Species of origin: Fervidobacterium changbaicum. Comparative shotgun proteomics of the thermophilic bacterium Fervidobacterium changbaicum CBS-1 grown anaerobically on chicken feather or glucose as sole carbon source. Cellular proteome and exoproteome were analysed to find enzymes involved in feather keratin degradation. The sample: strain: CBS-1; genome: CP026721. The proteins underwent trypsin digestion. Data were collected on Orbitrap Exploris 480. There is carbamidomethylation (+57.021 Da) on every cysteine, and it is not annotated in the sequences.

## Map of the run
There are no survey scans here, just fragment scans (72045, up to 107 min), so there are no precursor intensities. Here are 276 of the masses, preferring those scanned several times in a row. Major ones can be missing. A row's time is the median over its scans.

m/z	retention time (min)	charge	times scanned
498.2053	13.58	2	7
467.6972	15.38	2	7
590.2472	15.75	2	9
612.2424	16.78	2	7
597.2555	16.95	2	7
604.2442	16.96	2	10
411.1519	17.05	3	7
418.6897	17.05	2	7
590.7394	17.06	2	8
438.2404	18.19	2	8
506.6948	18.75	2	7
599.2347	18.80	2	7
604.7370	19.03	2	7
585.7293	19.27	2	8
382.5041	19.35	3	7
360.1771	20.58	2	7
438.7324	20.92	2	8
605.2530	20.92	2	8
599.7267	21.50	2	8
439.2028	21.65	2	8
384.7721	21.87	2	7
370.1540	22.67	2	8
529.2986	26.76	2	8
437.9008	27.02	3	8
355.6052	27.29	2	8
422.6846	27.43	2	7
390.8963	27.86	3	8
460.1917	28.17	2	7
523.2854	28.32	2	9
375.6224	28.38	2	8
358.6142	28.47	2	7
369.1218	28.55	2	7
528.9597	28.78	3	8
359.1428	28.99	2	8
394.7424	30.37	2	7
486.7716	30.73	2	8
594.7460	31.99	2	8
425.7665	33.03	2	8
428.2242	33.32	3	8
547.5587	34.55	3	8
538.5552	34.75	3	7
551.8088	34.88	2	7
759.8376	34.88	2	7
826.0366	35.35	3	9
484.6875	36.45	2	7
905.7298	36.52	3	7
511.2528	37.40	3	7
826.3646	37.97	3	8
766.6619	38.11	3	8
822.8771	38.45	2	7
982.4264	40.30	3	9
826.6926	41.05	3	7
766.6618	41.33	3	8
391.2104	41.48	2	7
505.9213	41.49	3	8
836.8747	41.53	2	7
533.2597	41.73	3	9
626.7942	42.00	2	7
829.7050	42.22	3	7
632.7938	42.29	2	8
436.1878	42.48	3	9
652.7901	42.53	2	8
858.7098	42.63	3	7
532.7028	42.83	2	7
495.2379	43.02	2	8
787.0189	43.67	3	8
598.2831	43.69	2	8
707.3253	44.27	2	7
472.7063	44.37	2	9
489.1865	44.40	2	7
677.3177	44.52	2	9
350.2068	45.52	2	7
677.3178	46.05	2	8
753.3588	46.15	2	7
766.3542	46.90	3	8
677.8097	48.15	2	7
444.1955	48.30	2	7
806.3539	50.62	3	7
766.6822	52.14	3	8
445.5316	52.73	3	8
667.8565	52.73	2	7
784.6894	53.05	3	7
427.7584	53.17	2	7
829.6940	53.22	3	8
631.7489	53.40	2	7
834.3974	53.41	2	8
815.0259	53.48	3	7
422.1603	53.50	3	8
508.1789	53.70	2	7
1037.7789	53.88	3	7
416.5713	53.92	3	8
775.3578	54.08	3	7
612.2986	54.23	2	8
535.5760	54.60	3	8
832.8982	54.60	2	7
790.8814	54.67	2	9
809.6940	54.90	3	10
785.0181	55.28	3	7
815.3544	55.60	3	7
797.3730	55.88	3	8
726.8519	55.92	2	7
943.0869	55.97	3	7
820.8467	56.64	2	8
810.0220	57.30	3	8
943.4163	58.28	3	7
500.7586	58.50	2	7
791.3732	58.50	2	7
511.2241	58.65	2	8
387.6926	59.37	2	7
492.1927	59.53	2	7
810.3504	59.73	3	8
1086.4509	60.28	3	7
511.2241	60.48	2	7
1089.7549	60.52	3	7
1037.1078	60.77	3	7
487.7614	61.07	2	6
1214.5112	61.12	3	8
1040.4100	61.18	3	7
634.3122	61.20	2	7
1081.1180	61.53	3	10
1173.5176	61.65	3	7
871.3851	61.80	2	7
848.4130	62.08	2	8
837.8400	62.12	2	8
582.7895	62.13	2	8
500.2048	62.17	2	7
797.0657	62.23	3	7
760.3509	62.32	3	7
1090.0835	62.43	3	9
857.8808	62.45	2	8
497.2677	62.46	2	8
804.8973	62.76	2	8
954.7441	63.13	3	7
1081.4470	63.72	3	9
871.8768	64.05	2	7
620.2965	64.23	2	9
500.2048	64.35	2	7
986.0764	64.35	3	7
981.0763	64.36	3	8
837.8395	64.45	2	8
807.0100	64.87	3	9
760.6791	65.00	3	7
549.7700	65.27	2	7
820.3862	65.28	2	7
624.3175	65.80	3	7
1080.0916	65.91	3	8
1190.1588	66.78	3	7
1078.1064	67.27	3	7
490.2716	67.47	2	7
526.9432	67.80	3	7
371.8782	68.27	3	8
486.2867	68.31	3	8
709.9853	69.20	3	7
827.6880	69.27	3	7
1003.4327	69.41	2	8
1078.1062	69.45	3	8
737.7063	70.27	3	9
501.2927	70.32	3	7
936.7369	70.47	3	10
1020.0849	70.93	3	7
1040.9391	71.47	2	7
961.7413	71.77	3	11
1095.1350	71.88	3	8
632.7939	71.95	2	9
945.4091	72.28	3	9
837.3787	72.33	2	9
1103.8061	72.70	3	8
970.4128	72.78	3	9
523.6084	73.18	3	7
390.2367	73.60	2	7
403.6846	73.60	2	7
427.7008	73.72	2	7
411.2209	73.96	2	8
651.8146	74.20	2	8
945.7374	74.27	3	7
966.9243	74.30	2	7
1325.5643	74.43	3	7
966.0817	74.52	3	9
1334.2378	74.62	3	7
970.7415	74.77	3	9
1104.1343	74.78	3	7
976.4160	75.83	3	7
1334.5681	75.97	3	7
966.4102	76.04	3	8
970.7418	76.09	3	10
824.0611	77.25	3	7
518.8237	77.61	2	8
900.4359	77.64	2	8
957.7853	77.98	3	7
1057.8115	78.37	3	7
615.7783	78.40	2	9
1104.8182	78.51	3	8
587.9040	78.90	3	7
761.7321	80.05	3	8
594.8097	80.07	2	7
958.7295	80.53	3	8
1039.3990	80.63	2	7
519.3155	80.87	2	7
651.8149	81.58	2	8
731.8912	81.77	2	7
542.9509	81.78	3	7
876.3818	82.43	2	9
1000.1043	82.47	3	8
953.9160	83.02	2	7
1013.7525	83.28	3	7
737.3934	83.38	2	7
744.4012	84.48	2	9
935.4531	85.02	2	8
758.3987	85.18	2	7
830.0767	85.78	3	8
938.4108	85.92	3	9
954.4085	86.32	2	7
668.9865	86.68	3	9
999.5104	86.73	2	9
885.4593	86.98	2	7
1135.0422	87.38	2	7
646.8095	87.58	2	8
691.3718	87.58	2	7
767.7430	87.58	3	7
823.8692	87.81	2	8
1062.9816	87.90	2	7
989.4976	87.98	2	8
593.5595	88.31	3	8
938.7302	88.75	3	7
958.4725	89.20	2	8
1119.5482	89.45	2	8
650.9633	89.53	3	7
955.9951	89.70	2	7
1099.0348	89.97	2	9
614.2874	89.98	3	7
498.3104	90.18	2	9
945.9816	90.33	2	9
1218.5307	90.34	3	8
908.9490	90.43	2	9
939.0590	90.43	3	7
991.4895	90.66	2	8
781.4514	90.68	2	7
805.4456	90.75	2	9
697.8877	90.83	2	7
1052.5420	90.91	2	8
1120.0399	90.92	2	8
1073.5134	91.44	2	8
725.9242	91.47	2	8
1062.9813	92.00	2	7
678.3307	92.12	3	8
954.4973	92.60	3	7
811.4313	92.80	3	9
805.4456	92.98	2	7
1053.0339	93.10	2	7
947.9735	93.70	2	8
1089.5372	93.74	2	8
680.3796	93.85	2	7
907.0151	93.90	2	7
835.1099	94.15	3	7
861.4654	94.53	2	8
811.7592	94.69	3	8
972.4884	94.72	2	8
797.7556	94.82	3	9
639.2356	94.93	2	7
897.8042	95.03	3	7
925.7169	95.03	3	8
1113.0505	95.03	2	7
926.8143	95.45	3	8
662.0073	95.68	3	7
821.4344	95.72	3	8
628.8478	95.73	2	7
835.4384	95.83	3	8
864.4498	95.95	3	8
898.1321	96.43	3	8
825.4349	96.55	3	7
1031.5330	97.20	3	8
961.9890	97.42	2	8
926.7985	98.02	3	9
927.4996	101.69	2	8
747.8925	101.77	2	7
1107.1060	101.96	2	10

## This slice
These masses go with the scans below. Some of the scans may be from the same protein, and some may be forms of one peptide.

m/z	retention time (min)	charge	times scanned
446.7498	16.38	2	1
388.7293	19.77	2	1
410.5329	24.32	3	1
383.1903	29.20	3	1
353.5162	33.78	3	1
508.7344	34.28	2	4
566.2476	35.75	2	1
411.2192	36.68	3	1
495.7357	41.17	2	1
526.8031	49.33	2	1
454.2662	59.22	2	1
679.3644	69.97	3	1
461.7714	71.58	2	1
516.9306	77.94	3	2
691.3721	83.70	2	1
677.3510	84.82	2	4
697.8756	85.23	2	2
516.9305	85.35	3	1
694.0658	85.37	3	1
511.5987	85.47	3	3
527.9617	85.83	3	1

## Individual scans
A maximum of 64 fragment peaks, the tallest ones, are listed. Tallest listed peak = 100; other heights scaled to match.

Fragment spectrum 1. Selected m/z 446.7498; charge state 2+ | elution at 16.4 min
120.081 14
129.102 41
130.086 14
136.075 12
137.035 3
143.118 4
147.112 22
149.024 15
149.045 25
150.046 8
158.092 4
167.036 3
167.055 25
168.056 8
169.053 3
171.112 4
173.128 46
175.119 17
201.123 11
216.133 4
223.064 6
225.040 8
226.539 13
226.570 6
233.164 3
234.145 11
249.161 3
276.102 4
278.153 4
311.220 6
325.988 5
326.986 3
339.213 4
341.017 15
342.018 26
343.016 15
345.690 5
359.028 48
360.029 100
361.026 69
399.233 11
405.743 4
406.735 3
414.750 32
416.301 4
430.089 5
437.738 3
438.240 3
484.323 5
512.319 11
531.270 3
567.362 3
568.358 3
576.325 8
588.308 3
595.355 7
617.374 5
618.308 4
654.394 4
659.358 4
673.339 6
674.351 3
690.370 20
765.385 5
Proposed sequence: RLEIM[+15.9949]SK
Certainty: toss-up, 60%
Identified fragments: 147.11 -> y_1; 234.15 -> y_2; 399.23 -> b_3; 512.32 -> b_4; 659.36 -> b_5; 129.10 -> y_1-H2O; 130.09 -> y_1-NH3; 216.13 -> y_2-H2O; 595.36 -> b_5-CH4SO; 484.32 -> a_4; 414.75 -> parent-CH4SO++; 437.74 -> parent-H2O++; 438.24 -> parent-NH3++

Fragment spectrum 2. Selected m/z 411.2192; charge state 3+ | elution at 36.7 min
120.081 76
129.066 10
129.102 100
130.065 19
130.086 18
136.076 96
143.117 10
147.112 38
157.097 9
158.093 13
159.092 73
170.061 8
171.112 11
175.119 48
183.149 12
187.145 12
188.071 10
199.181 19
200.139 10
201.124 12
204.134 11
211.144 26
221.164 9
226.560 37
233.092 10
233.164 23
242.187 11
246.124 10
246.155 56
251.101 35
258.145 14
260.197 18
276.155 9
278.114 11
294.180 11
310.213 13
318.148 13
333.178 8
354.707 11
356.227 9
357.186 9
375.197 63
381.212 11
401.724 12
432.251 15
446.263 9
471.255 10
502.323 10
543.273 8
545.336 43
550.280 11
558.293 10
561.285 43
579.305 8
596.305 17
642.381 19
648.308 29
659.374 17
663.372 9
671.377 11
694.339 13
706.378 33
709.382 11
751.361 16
Proposed sequence: IKNLDSWEAR
Certainty: near certain, 99%
Identified fragments: 175.12 -> y_1; 246.16 -> y_2; 375.20 -> y_3; 561.29 -> y_4; 648.31 -> y_5; 242.19 -> b_2; 356.23 -> b_3; 671.38 -> b_6; 158.09 -> y_1-NH3; 357.19 -> y_3-H2O; 543.27 -> y_4-H2O; 471.26 -> int(KNLD); 159.09 -> imm. W

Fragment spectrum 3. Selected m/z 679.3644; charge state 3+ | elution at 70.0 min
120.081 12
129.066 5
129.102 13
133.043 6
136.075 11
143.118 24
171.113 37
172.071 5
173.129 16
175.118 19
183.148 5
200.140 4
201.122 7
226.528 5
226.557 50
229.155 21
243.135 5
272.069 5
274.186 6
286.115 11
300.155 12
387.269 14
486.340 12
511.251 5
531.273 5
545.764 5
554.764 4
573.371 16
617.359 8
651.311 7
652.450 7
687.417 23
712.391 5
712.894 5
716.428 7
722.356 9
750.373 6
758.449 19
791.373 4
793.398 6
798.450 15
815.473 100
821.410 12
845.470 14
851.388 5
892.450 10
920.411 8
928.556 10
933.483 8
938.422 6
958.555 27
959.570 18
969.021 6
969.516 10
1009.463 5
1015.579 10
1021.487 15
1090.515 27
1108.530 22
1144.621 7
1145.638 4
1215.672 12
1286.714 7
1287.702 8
Proposed sequence: VAELAEHAAESIGANSVLVR
Certainty: near certain, 99%
Identified fragments: 175.12 -> y_1; 274.19 -> y_2; 387.27 -> y_3; 486.34 -> y_4; 573.37 -> y_5; 687.42 -> y_6; 758.45 -> y_7; 815.47 -> y_8; 928.56 -> y_9; 1015.58 -> y_10; 1144.62 -> y_11; 1215.67 -> y_12; 1286.71 -> y_13; 712.39 -> y_14++; 933.48 -> y_18++; 969.02 -> y_19++; 171.11 -> b_2; 300.16 -> b_3; 750.37 -> b_7; 821.41 -> b_8; 892.45 -> b_9; 1021.49 -> b_10; 511.25 -> b_10++; 1108.53 -> b_11; 554.76 -> b_11++; 798.45 -> y_8-NH3; 1090.52 -> b_11-H2O; 545.76 -> b_11-H2O++; 143.12 -> a_2; 129.07 -> int(GA); 173.13 -> int(SI-CO); 201.12 -> int(SI); 243.14 -> int(EL); 712.89 -> y_14++ M+1; 969.52 -> y_19++ M+1

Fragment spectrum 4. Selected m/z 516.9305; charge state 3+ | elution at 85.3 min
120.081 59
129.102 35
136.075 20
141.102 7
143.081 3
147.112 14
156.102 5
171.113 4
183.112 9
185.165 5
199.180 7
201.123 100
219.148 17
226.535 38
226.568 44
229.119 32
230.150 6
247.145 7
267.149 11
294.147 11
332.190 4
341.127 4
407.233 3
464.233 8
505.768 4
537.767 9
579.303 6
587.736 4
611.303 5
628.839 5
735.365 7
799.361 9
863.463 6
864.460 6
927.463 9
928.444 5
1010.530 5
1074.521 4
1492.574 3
Proposed sequence: DLVFFKDNYLM[+15.9949]K
Certainty: near certain, 99%
Identified fragments: 147.11 -> y_1; 294.15 -> y_2; 407.23 -> y_3; 799.36 -> y_6; 927.46 -> y_7; 464.23 -> y_7++; 1074.52 -> y_8; 537.77 -> y_8++; 611.30 -> y_9++; 229.12 -> b_2; 129.10 -> y_1-H2O; 230.15 -> y_2-CH4SO; 735.37 -> y_6-CH4SO; 863.46 -> y_7-CH4SO; 1010.53 -> y_8-CH4SO; 505.77 -> y_8-CH4SO++; 579.30 -> y_9-CH4SO++; 201.12 -> a_2; 219.15 -> int(VF-CO); 247.15 -> int(VF); 120.08 -> imm. F; 136.08 -> imm. Y; 864.46 -> y_7-CH4SO M+1

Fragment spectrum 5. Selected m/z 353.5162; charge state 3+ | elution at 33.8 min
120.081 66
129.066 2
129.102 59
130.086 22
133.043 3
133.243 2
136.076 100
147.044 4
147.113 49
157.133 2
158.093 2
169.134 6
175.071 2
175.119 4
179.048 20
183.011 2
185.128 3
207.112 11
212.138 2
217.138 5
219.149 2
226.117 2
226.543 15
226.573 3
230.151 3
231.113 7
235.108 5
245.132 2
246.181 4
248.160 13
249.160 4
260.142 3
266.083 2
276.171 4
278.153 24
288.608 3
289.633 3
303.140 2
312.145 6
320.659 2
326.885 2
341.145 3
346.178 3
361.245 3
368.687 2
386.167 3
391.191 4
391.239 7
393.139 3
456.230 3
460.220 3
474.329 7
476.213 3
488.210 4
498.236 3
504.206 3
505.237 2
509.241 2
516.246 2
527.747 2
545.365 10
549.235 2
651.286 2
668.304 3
Proposed sequence: FKDNYLMK
Certainty: near certain, 99%
Identified fragments: 147.11 -> y_1; 278.15 -> y_2; 391.24 -> y_3; 456.23 -> y_7++; 276.17 -> b_2; 391.19 -> b_3; 505.24 -> b_4; 668.30 -> b_5; 129.10 -> y_1-H2O; 130.09 -> y_1-NH3; 260.14 -> y_2-H2O; 488.21 -> b_4-NH3; 651.29 -> b_5-NH3; 217.14 -> int(LM-CO); 245.13 -> int(LM); 393.14 -> int(DNY); 120.08 -> imm. F; 136.08 -> imm. Y

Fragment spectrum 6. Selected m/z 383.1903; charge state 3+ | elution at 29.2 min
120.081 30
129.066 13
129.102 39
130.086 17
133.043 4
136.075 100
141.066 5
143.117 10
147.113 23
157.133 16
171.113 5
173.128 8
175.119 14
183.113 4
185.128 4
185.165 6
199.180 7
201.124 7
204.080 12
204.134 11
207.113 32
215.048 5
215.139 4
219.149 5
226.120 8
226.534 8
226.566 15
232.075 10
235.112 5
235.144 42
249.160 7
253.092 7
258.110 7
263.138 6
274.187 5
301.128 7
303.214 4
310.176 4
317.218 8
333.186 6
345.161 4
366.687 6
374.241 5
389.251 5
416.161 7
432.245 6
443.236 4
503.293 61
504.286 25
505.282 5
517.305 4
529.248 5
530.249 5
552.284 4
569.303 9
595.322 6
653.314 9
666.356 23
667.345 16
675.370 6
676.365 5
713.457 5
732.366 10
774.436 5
Proposed sequence: ACALYHDIGK
Certainty: near certain, 99%
Identified fragments: 147.11 -> y_1; 204.13 -> y_2; 317.22 -> y_3; 432.25 -> y_4; 569.30 -> y_5; 732.37 -> y_6; 366.69 -> y_6++; 232.08 -> b_2; 129.10 -> y_1-H2O; 130.09 -> y_1-NH3; 530.25 -> y_9-NH3++; 204.08 -> a_2; 345.16 -> int(CAL); 133.04 -> imm. C(cam); 136.08 -> imm. Y

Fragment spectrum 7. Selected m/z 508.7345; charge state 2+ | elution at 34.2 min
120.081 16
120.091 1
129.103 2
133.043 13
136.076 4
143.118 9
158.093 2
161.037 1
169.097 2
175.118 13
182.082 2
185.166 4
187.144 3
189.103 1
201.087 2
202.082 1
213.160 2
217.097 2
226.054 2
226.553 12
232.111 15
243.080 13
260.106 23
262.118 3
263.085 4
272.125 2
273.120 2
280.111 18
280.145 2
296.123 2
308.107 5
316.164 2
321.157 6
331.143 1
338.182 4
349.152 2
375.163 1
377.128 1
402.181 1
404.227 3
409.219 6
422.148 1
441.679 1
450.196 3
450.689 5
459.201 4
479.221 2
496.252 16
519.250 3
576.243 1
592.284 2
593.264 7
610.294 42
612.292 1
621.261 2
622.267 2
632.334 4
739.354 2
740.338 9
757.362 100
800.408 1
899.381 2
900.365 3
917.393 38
Proposed sequence: VCFNSAYR
Certainty: near certain, 99%
Identified fragments: 175.12 -> y_1; 338.18 -> y_2; 409.22 -> y_3; 496.25 -> y_4; 610.29 -> y_5; 757.36 -> y_6; 917.39 -> y_7; 459.20 -> y_7++; 260.11 -> b_2; 158.09 -> y_1-NH3; 321.16 -> y_2-NH3; 479.22 -> y_4-NH3; 592.28 -> y_5-H2O; 593.26 -> y_5-NH3; 739.35 -> y_6-H2O; 740.34 -> y_6-NH3; 899.38 -> y_7-H2O; 900.37 -> y_7-NH3; 450.20 -> y_7-H2O++; 450.69 -> y_7-NH3++; 232.11 -> a_2; 202.08 -> int(NS); 262.12 -> int(FN); 273.12 -> int(NSA); 280.11 -> int(CF-CO); 308.11 -> int(CF); 331.14 -> int(FNS-H2O); 349.15 -> int(FNS); 422.15 -> int(CFN); 120.08 -> imm. F; 133.04 -> imm. C(cam); 136.08 -> imm. Y

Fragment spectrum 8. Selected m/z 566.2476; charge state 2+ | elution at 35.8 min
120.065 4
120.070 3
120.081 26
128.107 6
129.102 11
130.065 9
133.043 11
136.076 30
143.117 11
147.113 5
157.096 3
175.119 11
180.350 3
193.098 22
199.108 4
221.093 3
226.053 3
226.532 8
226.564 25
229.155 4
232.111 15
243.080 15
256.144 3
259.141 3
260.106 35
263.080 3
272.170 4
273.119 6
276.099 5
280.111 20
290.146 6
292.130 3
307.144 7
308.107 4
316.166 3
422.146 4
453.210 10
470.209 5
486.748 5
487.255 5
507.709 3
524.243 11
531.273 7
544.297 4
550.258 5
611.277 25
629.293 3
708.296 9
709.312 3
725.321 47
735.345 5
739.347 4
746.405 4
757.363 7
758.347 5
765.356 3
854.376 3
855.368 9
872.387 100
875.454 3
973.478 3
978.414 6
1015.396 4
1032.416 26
Against scan 7, this peptide measures about 115.03 Da heavier. The peaks in common include that scan's b_2. Shifted by that mass: that scan's y_1 to 290.15 (y_2 here), y_2 to 453.21 (y_3 here), y_3 to 524.24 (y_4 here), y_4 to 611.28 (y_5 here), y_5 to 725.32 (y_6 here).
Proposed sequence: VCFNSAYRD
Certainty: near certain, 99%
Identified fragments: 290.15 -> y_2; 453.21 -> y_3; 524.24 -> y_4; 611.28 -> y_5; 725.32 -> y_6; 872.39 -> y_7; 1032.42 -> y_8; 260.11 -> b_2; 273.12 -> y_2-NH3; 708.30 -> y_6-NH3; 854.38 -> y_7-H2O; 855.37 -> y_7-NH3; 1015.40 -> y_8-NH3; 507.71 -> y_8-H2O++; 232.11 -> a_2; 280.11 -> int(CF-CO); 308.11 -> int(CF); 422.15 -> int(CFN); 120.08 -> imm. F; 133.04 -> imm. C(cam); 136.08 -> imm. Y

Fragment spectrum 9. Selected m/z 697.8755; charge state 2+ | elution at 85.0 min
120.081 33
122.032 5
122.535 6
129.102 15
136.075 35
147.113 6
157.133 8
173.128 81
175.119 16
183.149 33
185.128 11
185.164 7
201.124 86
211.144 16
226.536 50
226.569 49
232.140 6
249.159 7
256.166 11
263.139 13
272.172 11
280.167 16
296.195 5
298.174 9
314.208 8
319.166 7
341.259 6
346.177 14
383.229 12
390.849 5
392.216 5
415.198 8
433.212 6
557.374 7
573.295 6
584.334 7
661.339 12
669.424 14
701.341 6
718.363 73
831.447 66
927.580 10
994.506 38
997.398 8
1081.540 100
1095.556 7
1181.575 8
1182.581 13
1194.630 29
Proposed sequence: SIISYIGQNFPR
Certainty: near certain, 99%
Identified fragments: 175.12 -> y_1; 272.17 -> y_2; 661.34 -> y_5; 718.36 -> y_6; 831.45 -> y_7; 994.51 -> y_8; 1081.54 -> y_9; 1194.63 -> y_10; 201.12 -> b_2; 314.21 -> b_3; 701.34 -> y_6-NH3; 296.20 -> b_3-H2O; 383.23 -> b_4-H2O; 173.13 -> a_2; 120.08 -> imm. F; 136.08 -> imm. Y

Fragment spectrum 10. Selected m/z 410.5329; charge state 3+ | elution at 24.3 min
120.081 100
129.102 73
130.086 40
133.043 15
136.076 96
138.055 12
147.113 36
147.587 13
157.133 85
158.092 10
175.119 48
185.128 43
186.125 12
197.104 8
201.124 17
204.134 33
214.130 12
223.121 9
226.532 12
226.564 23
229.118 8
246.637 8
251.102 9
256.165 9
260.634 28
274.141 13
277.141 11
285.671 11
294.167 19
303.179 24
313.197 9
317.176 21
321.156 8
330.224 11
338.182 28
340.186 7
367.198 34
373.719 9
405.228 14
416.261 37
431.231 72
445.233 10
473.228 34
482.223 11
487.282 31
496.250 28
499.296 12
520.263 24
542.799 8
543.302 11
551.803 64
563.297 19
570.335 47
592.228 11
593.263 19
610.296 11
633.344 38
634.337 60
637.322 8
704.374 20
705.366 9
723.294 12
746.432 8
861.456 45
Relative to scan 7, this peptide measures about 213.12 Da heavier. The peaks in common include scan 7's y_1, y_2, y_4 and y_5. Moved by the same mass: scan 7's b_2 to 473.23 (b_4 here).
Proposed sequence: GRVCFNSAYR
Certainty: near certain, 99%
Identified fragments: 175.12 -> y_1; 338.18 -> y_2; 496.25 -> y_4; 610.30 -> y_5; 214.13 -> b_2; 313.20 -> b_3; 473.23 -> b_4; 158.09 -> y_1-NH3; 321.16 -> y_2-NH3; 593.26 -> y_5-NH3; 197.10 -> b_2-NH3; 445.23 -> a_4; 120.08 -> imm. F; 133.04 -> imm. C(cam); 136.08 -> imm. Y
Probable second peptide in the scan: ALAM[+15.9949]GALR (2+, m/z 409.73): 185.13 -> b_2; 256.17 -> b_3; 416.26 -> y_4; 563.30 -> y_5; 634.34 -> y_6

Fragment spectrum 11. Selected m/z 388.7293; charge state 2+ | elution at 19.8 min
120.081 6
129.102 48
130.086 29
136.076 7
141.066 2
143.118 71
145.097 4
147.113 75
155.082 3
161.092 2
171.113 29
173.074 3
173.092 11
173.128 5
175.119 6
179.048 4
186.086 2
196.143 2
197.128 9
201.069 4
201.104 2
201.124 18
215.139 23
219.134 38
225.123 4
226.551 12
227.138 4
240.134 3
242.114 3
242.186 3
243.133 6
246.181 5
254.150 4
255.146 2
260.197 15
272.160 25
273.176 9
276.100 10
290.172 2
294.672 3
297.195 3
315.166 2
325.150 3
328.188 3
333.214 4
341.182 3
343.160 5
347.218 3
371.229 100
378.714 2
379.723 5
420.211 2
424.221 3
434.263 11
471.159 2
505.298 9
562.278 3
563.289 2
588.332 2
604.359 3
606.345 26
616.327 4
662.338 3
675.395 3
Proposed sequence: GLTATSVK
Certainty: near certain, 99%
Identified fragments: 147.11 -> y_1; 246.18 -> y_2; 333.21 -> y_3; 434.26 -> y_4; 505.30 -> y_5; 606.35 -> y_6; 171.11 -> b_2; 272.16 -> b_3; 129.10 -> y_1-H2O; 130.09 -> y_1-NH3; 588.33 -> y_6-H2O; 294.67 -> y_6-H2O++; 254.15 -> b_3-H2O; 143.12 -> a_2; 379.72 -> parent-H2O++; 145.10 -> int(TA-CO); 155.08 -> int(TA-H2O); 173.09 -> int(TA); 197.13 -> int(LT-H2O); 215.14 -> int(LT)

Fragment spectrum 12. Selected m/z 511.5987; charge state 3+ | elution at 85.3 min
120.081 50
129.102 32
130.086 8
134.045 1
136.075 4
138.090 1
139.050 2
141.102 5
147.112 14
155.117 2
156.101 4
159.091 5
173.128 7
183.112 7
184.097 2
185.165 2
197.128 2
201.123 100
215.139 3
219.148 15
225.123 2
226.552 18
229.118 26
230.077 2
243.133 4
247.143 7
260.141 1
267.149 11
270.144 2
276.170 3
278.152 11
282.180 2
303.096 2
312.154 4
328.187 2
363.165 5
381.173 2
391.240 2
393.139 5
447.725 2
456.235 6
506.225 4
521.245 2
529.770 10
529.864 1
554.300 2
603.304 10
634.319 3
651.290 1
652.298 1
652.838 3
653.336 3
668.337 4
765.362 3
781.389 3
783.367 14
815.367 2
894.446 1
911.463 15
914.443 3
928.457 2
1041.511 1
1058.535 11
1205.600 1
Relative to scan 4, the neutral mass is about 16.00 Da lighter. Shared peaks include scan 4's b_2 and y_1. Shifted by that mass, divided by the ion's charge: scan 4's y_2 to 278.15, y_3 to 391.24, y_6 to 783.37, y_7 to 911.46, y_7++ to 456.24.
Proposed sequence: DLVFFKDNYLMK
Certainty: near certain, 99%
Identified fragments: 147.11 -> y_1; 278.15 -> y_2; 391.24 -> y_3; 554.30 -> y_4; 668.34 -> y_5; 783.37 -> y_6; 911.46 -> y_7; 456.24 -> y_7++; 1058.54 -> y_8; 529.77 -> y_8++; 1205.60 -> y_9; 603.30 -> y_9++; 652.84 -> y_10++; 229.12 -> b_2; 328.19 -> b_3; 129.10 -> y_1-H2O; 130.09 -> y_1-NH3; 260.14 -> y_2-H2O; 765.36 -> y_6-H2O; 447.73 -> y_7-NH3++; 1041.51 -> y_8-NH3; 201.12 -> a_2; 219.15 -> int(VF-CO); 230.08 -> int(DN); 247.14 -> int(VF); 276.17 -> int(FK); 393.14 -> int(DNY); 506.23 -> int(DNYL); 120.08 -> imm. F; 136.08 -> imm. Y; 653.34 -> y_10++ M+1

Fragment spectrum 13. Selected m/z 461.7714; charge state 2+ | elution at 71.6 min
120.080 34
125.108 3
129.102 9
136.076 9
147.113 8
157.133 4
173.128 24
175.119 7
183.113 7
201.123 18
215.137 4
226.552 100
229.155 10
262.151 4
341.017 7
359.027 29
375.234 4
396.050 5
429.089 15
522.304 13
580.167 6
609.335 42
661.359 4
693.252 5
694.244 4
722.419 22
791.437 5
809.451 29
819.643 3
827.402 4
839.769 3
Proposed sequence: LSLSFISR
Certainty: near certain, 99%
Identified fragments: 175.12 -> y_1; 262.15 -> y_2; 375.23 -> y_3; 522.30 -> y_4; 609.34 -> y_5; 722.42 -> y_6; 809.45 -> y_7; 201.12 -> b_2; 791.44 -> y_7-H2O; 183.11 -> b_2-H2O; 173.13 -> a_2; 120.08 -> imm. F

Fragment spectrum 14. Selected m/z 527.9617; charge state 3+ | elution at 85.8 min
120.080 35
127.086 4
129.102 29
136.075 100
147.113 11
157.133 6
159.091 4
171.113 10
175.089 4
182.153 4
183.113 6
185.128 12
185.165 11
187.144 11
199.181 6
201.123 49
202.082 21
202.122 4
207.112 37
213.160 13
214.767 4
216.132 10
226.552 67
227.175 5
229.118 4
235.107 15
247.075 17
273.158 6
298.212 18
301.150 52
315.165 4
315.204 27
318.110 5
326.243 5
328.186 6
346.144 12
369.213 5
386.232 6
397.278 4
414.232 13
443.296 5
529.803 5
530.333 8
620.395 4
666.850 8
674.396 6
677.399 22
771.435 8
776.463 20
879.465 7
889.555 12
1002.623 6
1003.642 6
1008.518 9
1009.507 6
Proposed sequence: YAMDVLLVFSKPAK
Certainty: near certain, 99%
Identified fragments: 147.11 -> y_1; 315.20 -> y_3; 443.30 -> y_4; 530.33 -> y_5; 677.40 -> y_6; 776.46 -> y_7; 889.56 -> y_8; 1002.62 -> y_9; 674.40 -> y_12++; 235.11 -> b_2; 129.10 -> y_1-H2O; 201.12 -> y_2-NH3; 207.11 -> a_2; 185.17 -> int(VL-CO); 199.18 -> int(LL-CO); 213.16 -> int(VL); 216.13 -> int(SK); 227.18 -> int(LL); 247.08 -> int(MD); 318.11 -> int(AMD); 326.24 -> int(VLL); 328.19 -> int(DVL); 346.14 -> int(MDV); 120.08 -> imm. F; 136.08 -> imm. Y

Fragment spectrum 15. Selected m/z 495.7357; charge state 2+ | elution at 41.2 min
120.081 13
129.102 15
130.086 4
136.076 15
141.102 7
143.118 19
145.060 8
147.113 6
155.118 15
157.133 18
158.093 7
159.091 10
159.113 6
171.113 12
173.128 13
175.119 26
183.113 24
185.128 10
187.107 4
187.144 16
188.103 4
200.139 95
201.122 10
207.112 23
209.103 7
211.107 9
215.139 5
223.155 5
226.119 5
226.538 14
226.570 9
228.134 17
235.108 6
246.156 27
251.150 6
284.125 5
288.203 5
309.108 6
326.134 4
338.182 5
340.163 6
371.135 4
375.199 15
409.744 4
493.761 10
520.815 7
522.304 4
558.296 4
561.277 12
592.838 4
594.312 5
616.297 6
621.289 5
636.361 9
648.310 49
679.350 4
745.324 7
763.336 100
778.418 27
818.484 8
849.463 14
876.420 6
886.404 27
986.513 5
Against scan 2, this peptide measures about 241.18 Da lighter. Recurring here: that scan's y_1, y_2, y_3, y_4 and y_5.
Proposed sequence: NLDSWEAR
Certainty: near certain, 99%
Identified fragments: 175.12 -> y_1; 246.16 -> y_2; 375.20 -> y_3; 561.28 -> y_4; 648.31 -> y_5; 763.34 -> y_6; 876.42 -> y_7; 228.13 -> b_2; 158.09 -> y_1-NH3; 211.11 -> b_2-NH3; 326.13 -> b_3-NH3; 200.14 -> a_2; 159.09 -> imm. W

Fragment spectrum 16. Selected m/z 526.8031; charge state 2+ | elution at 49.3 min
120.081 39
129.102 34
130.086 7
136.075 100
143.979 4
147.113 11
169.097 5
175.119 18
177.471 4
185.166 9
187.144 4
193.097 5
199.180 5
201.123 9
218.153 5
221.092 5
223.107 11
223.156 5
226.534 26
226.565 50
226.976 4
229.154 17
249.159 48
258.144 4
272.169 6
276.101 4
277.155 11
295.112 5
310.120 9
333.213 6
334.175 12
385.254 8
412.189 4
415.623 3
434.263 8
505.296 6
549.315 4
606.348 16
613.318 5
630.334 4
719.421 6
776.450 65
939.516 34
Against scan 11, this peptide measures about 276.15 Da heavier. Shared peaks include that scan's y_1, y_3, y_4, y_5 and y_6.
Proposed sequence: IYGLTATSVK
Certainty: near certain, 99%
Identified fragments: 147.11 -> y_1; 333.21 -> y_3; 434.26 -> y_4; 505.30 -> y_5; 606.35 -> y_6; 719.42 -> y_7; 776.45 -> y_8; 939.52 -> y_9; 277.16 -> b_2; 334.18 -> b_3; 129.10 -> y_1-H2O; 130.09 -> y_1-NH3; 229.15 -> y_2-NH3; 249.16 -> a_2; 193.10 -> int(YG-CO); 221.09 -> int(YG); 136.08 -> imm. Y

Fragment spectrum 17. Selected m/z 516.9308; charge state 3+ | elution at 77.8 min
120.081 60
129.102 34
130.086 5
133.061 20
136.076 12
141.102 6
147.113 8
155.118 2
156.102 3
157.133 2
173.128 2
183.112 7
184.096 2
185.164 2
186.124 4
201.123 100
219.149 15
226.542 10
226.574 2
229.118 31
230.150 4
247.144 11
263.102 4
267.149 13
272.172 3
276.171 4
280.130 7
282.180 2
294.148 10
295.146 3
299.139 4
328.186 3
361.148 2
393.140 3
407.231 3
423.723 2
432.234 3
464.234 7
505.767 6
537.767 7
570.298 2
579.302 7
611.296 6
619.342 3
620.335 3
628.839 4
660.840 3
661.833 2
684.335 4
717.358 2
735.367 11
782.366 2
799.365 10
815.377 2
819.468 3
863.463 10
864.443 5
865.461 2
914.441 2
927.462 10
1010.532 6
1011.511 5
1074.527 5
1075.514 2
Same precursor as scan 4, but 8 min earlier. Shared peaks include that scan's y_2, y_3, y_6, y_7, y_7++, y_8, y_8++ and y_9++.
Proposed sequence: DLVFFKDNYLM[+15.9949]K
Certainty: near certain, 99%
Identified fragments: 147.11 -> y_1; 294.15 -> y_2; 407.23 -> y_3; 570.30 -> y_4; 684.34 -> y_5; 799.37 -> y_6; 927.46 -> y_7; 464.23 -> y_7++; 1074.53 -> y_8; 537.77 -> y_8++; 611.30 -> y_9++; 660.84 -> y_10++; 229.12 -> b_2; 328.19 -> b_3; 129.10 -> y_1-H2O; 130.09 -> y_1-NH3; 230.15 -> y_2-CH4SO; 620.34 -> y_5-CH4SO; 735.37 -> y_6-CH4SO; 863.46 -> y_7-CH4SO; 432.23 -> y_7-CH4SO++; 1010.53 -> y_8-CH4SO; 505.77 -> y_8-CH4SO++; 579.30 -> y_9-CH4SO++; 628.84 -> y_10-CH4SO++; 201.12 -> a_2; 219.15 -> int(VF-CO); 247.14 -> int(VF); 267.15 -> int(FF-CO); 276.17 -> int(FK); 295.15 -> int(FF); 393.14 -> int(DNY); 120.08 -> imm. F; 136.08 -> imm. Y

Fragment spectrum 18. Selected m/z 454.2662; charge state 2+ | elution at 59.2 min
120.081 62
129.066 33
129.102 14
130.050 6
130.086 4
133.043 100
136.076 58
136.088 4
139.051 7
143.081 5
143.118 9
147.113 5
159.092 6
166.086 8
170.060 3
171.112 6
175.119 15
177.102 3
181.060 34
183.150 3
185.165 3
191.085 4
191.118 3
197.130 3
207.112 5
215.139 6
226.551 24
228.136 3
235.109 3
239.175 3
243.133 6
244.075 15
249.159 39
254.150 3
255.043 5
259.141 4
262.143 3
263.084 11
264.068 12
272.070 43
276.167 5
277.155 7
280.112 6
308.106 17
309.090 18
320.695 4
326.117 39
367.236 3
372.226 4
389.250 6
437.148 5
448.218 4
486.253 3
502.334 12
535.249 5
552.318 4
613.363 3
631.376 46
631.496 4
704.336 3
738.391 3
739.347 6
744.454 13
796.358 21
Proposed sequence: YIEIITR
Certainty: near certain, 99%
Identified fragments: 175.12 -> y_1; 276.17 -> y_2; 389.25 -> y_3; 502.33 -> y_4; 631.38 -> y_5; 744.45 -> y_6; 277.16 -> b_2; 372.23 -> y_3-NH3; 613.36 -> y_5-H2O; 259.14 -> b_2-H2O; 249.16 -> a_2; 136.08 -> imm. Y

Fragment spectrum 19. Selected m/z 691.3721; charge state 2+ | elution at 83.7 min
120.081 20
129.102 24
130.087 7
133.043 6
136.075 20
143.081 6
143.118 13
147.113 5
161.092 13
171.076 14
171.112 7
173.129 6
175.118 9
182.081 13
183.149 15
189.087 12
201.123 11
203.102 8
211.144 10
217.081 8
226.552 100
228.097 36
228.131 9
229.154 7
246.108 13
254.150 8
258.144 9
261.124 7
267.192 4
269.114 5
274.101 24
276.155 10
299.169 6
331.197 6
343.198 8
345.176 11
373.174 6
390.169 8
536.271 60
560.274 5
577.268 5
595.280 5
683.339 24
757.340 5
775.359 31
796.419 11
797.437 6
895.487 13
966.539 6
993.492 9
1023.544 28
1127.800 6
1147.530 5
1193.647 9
Proposed sequence: STGLGAVLFPYEK
Certainty: near certain, 99%
Identified fragments: 147.11 -> y_1; 276.16 -> y_2; 536.27 -> y_4; 683.34 -> y_5; 796.42 -> y_6; 895.49 -> y_7; 966.54 -> y_8; 1023.54 -> y_9; 1193.65 -> y_11; 189.09 -> b_2; 246.11 -> b_3; 129.10 -> y_1-H2O; 130.09 -> y_1-NH3; 258.14 -> y_2-H2O; 171.08 -> b_2-H2O; 228.10 -> b_3-H2O; 161.09 -> a_2; 143.12 -> int(GL-CO); 171.11 -> int(GL); 261.12 -> int(PY); 299.17 -> int(GLGA); 120.08 -> imm. F; 136.08 -> imm. Y

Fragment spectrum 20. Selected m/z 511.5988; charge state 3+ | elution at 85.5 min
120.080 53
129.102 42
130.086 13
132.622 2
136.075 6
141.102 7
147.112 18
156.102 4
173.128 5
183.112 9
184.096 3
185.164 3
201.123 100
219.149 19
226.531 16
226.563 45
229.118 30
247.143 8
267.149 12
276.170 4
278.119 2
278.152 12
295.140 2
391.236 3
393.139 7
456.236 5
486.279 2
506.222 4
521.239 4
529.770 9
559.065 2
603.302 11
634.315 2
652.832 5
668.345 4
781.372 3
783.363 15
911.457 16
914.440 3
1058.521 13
The same precursor as scan 12 and at about the same time. Recurring here: that scan's y_5, y_6, y_7, y_7++, y_8, y_8++, y_9++ and y_10++.
Proposed sequence: DLVFFKDNYLMK
Certainty: near certain, 99%
Identified fragments: 147.11 -> y_1; 278.15 -> y_2; 391.24 -> y_3; 668.35 -> y_5; 783.36 -> y_6; 911.46 -> y_7; 456.24 -> y_7++; 1058.52 -> y_8; 529.77 -> y_8++; 603.30 -> y_9++; 652.83 -> y_10++; 229.12 -> b_2; 129.10 -> y_1-H2O; 130.09 -> y_1-NH3; 201.12 -> a_2; 219.15 -> int(VF-CO); 247.14 -> int(VF); 267.15 -> int(FF-CO); 276.17 -> int(FK); 295.14 -> int(FF); 393.14 -> int(DNY); 506.22 -> int(DNYL); 120.08 -> imm. F; 136.08 -> imm. Y

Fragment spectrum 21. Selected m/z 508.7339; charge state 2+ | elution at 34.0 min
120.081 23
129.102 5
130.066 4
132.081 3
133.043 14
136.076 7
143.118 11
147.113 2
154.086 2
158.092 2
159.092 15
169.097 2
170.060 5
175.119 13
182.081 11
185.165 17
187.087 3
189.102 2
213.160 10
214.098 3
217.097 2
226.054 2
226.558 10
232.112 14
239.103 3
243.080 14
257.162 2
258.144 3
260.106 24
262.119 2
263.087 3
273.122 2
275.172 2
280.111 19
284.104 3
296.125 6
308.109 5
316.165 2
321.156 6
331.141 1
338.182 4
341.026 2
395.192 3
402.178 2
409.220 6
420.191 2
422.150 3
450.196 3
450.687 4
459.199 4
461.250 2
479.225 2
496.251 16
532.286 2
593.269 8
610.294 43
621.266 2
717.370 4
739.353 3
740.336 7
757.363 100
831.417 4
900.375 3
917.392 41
Same precursor as scan 7 and at about the same time. Shared peaks include scan 7's y_1, y_2, y_3, y_4, y_5, y_6, y_7 and y_7++.
Proposed sequence: VCFNSAYR
Certainty: near certain, 99%
Identified fragments: 175.12 -> y_1; 338.18 -> y_2; 409.22 -> y_3; 496.25 -> y_4; 610.29 -> y_5; 757.36 -> y_6; 917.39 -> y_7; 459.20 -> y_7++; 260.11 -> b_2; 158.09 -> y_1-NH3; 321.16 -> y_2-NH3; 479.23 -> y_4-NH3; 593.27 -> y_5-NH3; 739.35 -> y_6-H2O; 740.34 -> y_6-NH3; 450.20 -> y_7-H2O++; 450.69 -> y_7-NH3++; 232.11 -> a_2; 262.12 -> int(FN); 280.11 -> int(CF-CO); 308.11 -> int(CF); 420.19 -> int(FNSA); 422.15 -> int(CFN); 120.08 -> imm. F; 133.04 -> imm. C(cam); 136.08 -> imm. Y

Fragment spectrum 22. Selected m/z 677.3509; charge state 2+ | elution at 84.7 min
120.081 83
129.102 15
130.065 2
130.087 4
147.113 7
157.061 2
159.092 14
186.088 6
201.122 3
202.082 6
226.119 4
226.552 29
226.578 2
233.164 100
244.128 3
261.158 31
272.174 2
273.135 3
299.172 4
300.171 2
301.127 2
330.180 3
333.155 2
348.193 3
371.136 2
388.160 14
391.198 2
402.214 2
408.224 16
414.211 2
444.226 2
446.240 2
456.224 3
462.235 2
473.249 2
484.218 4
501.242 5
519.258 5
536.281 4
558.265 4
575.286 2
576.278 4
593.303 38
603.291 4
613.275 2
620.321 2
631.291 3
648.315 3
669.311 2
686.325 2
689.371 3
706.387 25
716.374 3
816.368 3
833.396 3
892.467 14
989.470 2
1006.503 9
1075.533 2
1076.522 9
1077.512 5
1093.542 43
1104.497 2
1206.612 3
Proposed sequence: FISNWLGQFNK
Certainty: near certain, 99%
Identified fragments: 147.11 -> y_1; 408.22 -> y_3; 536.28 -> y_4; 593.30 -> y_5; 706.39 -> y_6; 892.47 -> y_7; 1006.50 -> y_8; 1206.61 -> y_10; 261.16 -> b_2; 348.19 -> b_3; 462.24 -> b_4; 648.32 -> b_5; 1093.54 -> b_9; 129.10 -> y_1-H2O; 130.09 -> y_1-NH3; 244.13 -> y_2-NH3; 391.20 -> y_3-NH3; 519.26 -> y_4-NH3; 576.28 -> y_5-NH3; 689.37 -> y_6-NH3; 989.47 -> y_8-NH3; 330.18 -> b_3-H2O; 444.23 -> b_4-H2O; 631.29 -> b_5-NH3; 1075.53 -> b_9-H2O; 1076.52 -> b_9-NH3; 233.16 -> a_2; 620.32 -> a_5; 186.09 -> int(GQ); 201.12 -> int(IS); 202.08 -> int(SN); 272.17 -> int(WL-CO); 273.14 -> int(NW-CO); 299.17 -> int(LGQ); 300.17 -> int(WL); 301.13 -> int(NW); 333.16 -> int(GQF); 388.16 -> int(SNW); 414.21 -> int(NWL); 446.24 -> int(LGQF); 501.24 -> int(ISNW); 120.08 -> imm. F; 159.09 -> imm. W

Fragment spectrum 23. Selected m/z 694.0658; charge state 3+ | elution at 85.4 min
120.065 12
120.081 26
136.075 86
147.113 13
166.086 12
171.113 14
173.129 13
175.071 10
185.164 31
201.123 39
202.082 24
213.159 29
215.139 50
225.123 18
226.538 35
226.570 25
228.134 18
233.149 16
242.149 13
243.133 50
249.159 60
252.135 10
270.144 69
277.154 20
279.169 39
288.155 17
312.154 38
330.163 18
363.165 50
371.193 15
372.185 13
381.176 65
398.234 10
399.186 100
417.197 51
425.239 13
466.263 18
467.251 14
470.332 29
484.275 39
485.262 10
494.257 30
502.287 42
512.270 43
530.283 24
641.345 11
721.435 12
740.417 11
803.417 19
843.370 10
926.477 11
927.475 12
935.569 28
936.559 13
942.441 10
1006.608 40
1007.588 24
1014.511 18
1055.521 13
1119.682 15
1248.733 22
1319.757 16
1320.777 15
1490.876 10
Proposed sequence: IYSNIGLAEIATINHPLLK
Certainty: near certain, 99%
Identified fragments: 147.11 -> y_1; 470.33 -> y_4; 721.44 -> y_6; 935.57 -> y_8; 1006.61 -> y_9; 1119.68 -> y_10; 1248.73 -> y_11; 1319.76 -> y_12; 277.15 -> b_2; 249.16 -> a_2; 242.15 -> int(GLA); 371.19 -> int(GLAE); 372.19 -> int(SNIG); 136.08 -> imm. Y

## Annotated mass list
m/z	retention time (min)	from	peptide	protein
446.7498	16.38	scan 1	RLEIM[+15.9949]SK (uncertain)	cobS, if the peptide is right
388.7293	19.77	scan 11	GLTATSVK	YeeE/YedE family protein (A0ABX5QQ89)
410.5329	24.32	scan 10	GRVCFNSAYR	YeeE/YedE family protein (A0ABX5QQ89)
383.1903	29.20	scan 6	ACALYHDIGK	HDIG domain-containing protein (A0ABX5QR19)
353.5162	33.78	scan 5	FKDNYLMK	YeeE/YedE family protein (A0ABX5QQ89)
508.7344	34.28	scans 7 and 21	VCFNSAYR	YeeE/YedE family protein (A0ABX5QQ89)
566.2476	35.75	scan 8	VCFNSAYRD	YeeE/YedE family protein (A0ABX5QQ89)
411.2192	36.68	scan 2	IKNLDSWEAR	cobS
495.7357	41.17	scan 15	NLDSWEAR	cobS
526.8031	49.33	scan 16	IYGLTATSVK	YeeE/YedE family protein (A0ABX5QQ89)
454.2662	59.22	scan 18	YIEIITR	HDIG domain-containing protein (A0ABX5QR19)
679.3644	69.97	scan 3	VAELAEHAAESIGANSVLVR	HDIG domain-containing protein (A0ABX5QR19)
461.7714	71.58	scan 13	LSLSFISR	cobS
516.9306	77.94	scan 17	DLVFFKDNYLM[+15.9949]K	YeeE/YedE family protein (A0ABX5QQ89)
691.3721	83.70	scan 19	STGLGAVLFPYEK	cobS
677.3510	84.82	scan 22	FISNWLGQFNK	YeeE/YedE family protein (A0ABX5QQ89)
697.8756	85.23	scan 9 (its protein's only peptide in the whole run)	SIISYIGQNFPR	pth (rests on one peptide)
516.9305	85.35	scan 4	DLVFFKDNYLM[+15.9949]K	YeeE/YedE family protein (A0ABX5QQ89)
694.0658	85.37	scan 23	IYSNIGLAEIATINHPLLK	HDIG domain-containing protein (A0ABX5QR19)
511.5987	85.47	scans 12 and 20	DLVFFKDNYLMK	YeeE/YedE family protein (A0ABX5QQ89)
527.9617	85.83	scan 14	YAMDVLLVFSKPAK	cobS

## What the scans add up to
- Scans 2, 13, 14, 15 and 19: 5 peptides of Adenosylcobinamide-GDP ribazoletransferase (cobS, A0ABX5QS65). These scans cover residues 16-23, 28-37 and 154-180 of its 250 residues. Scan 1 may belong here too.
- Scans 3, 6, 18 and 23: 4 peptides of HDIG domain-containing protein (CBS1_03005, A0ABX5QR19). These scans cover residues 213-238 and 254-283 of its 461 residues.
- Scans 4, 5, 7, 8, 10, 11, 12, 16, 17, 20, 21 and 22: 8 peptides of YeeE/YedE family protein (CBS1_01885, A0ABX5QQ89). These scans cover residues 19-40, 112-121 and 127-137 of its 331 residues.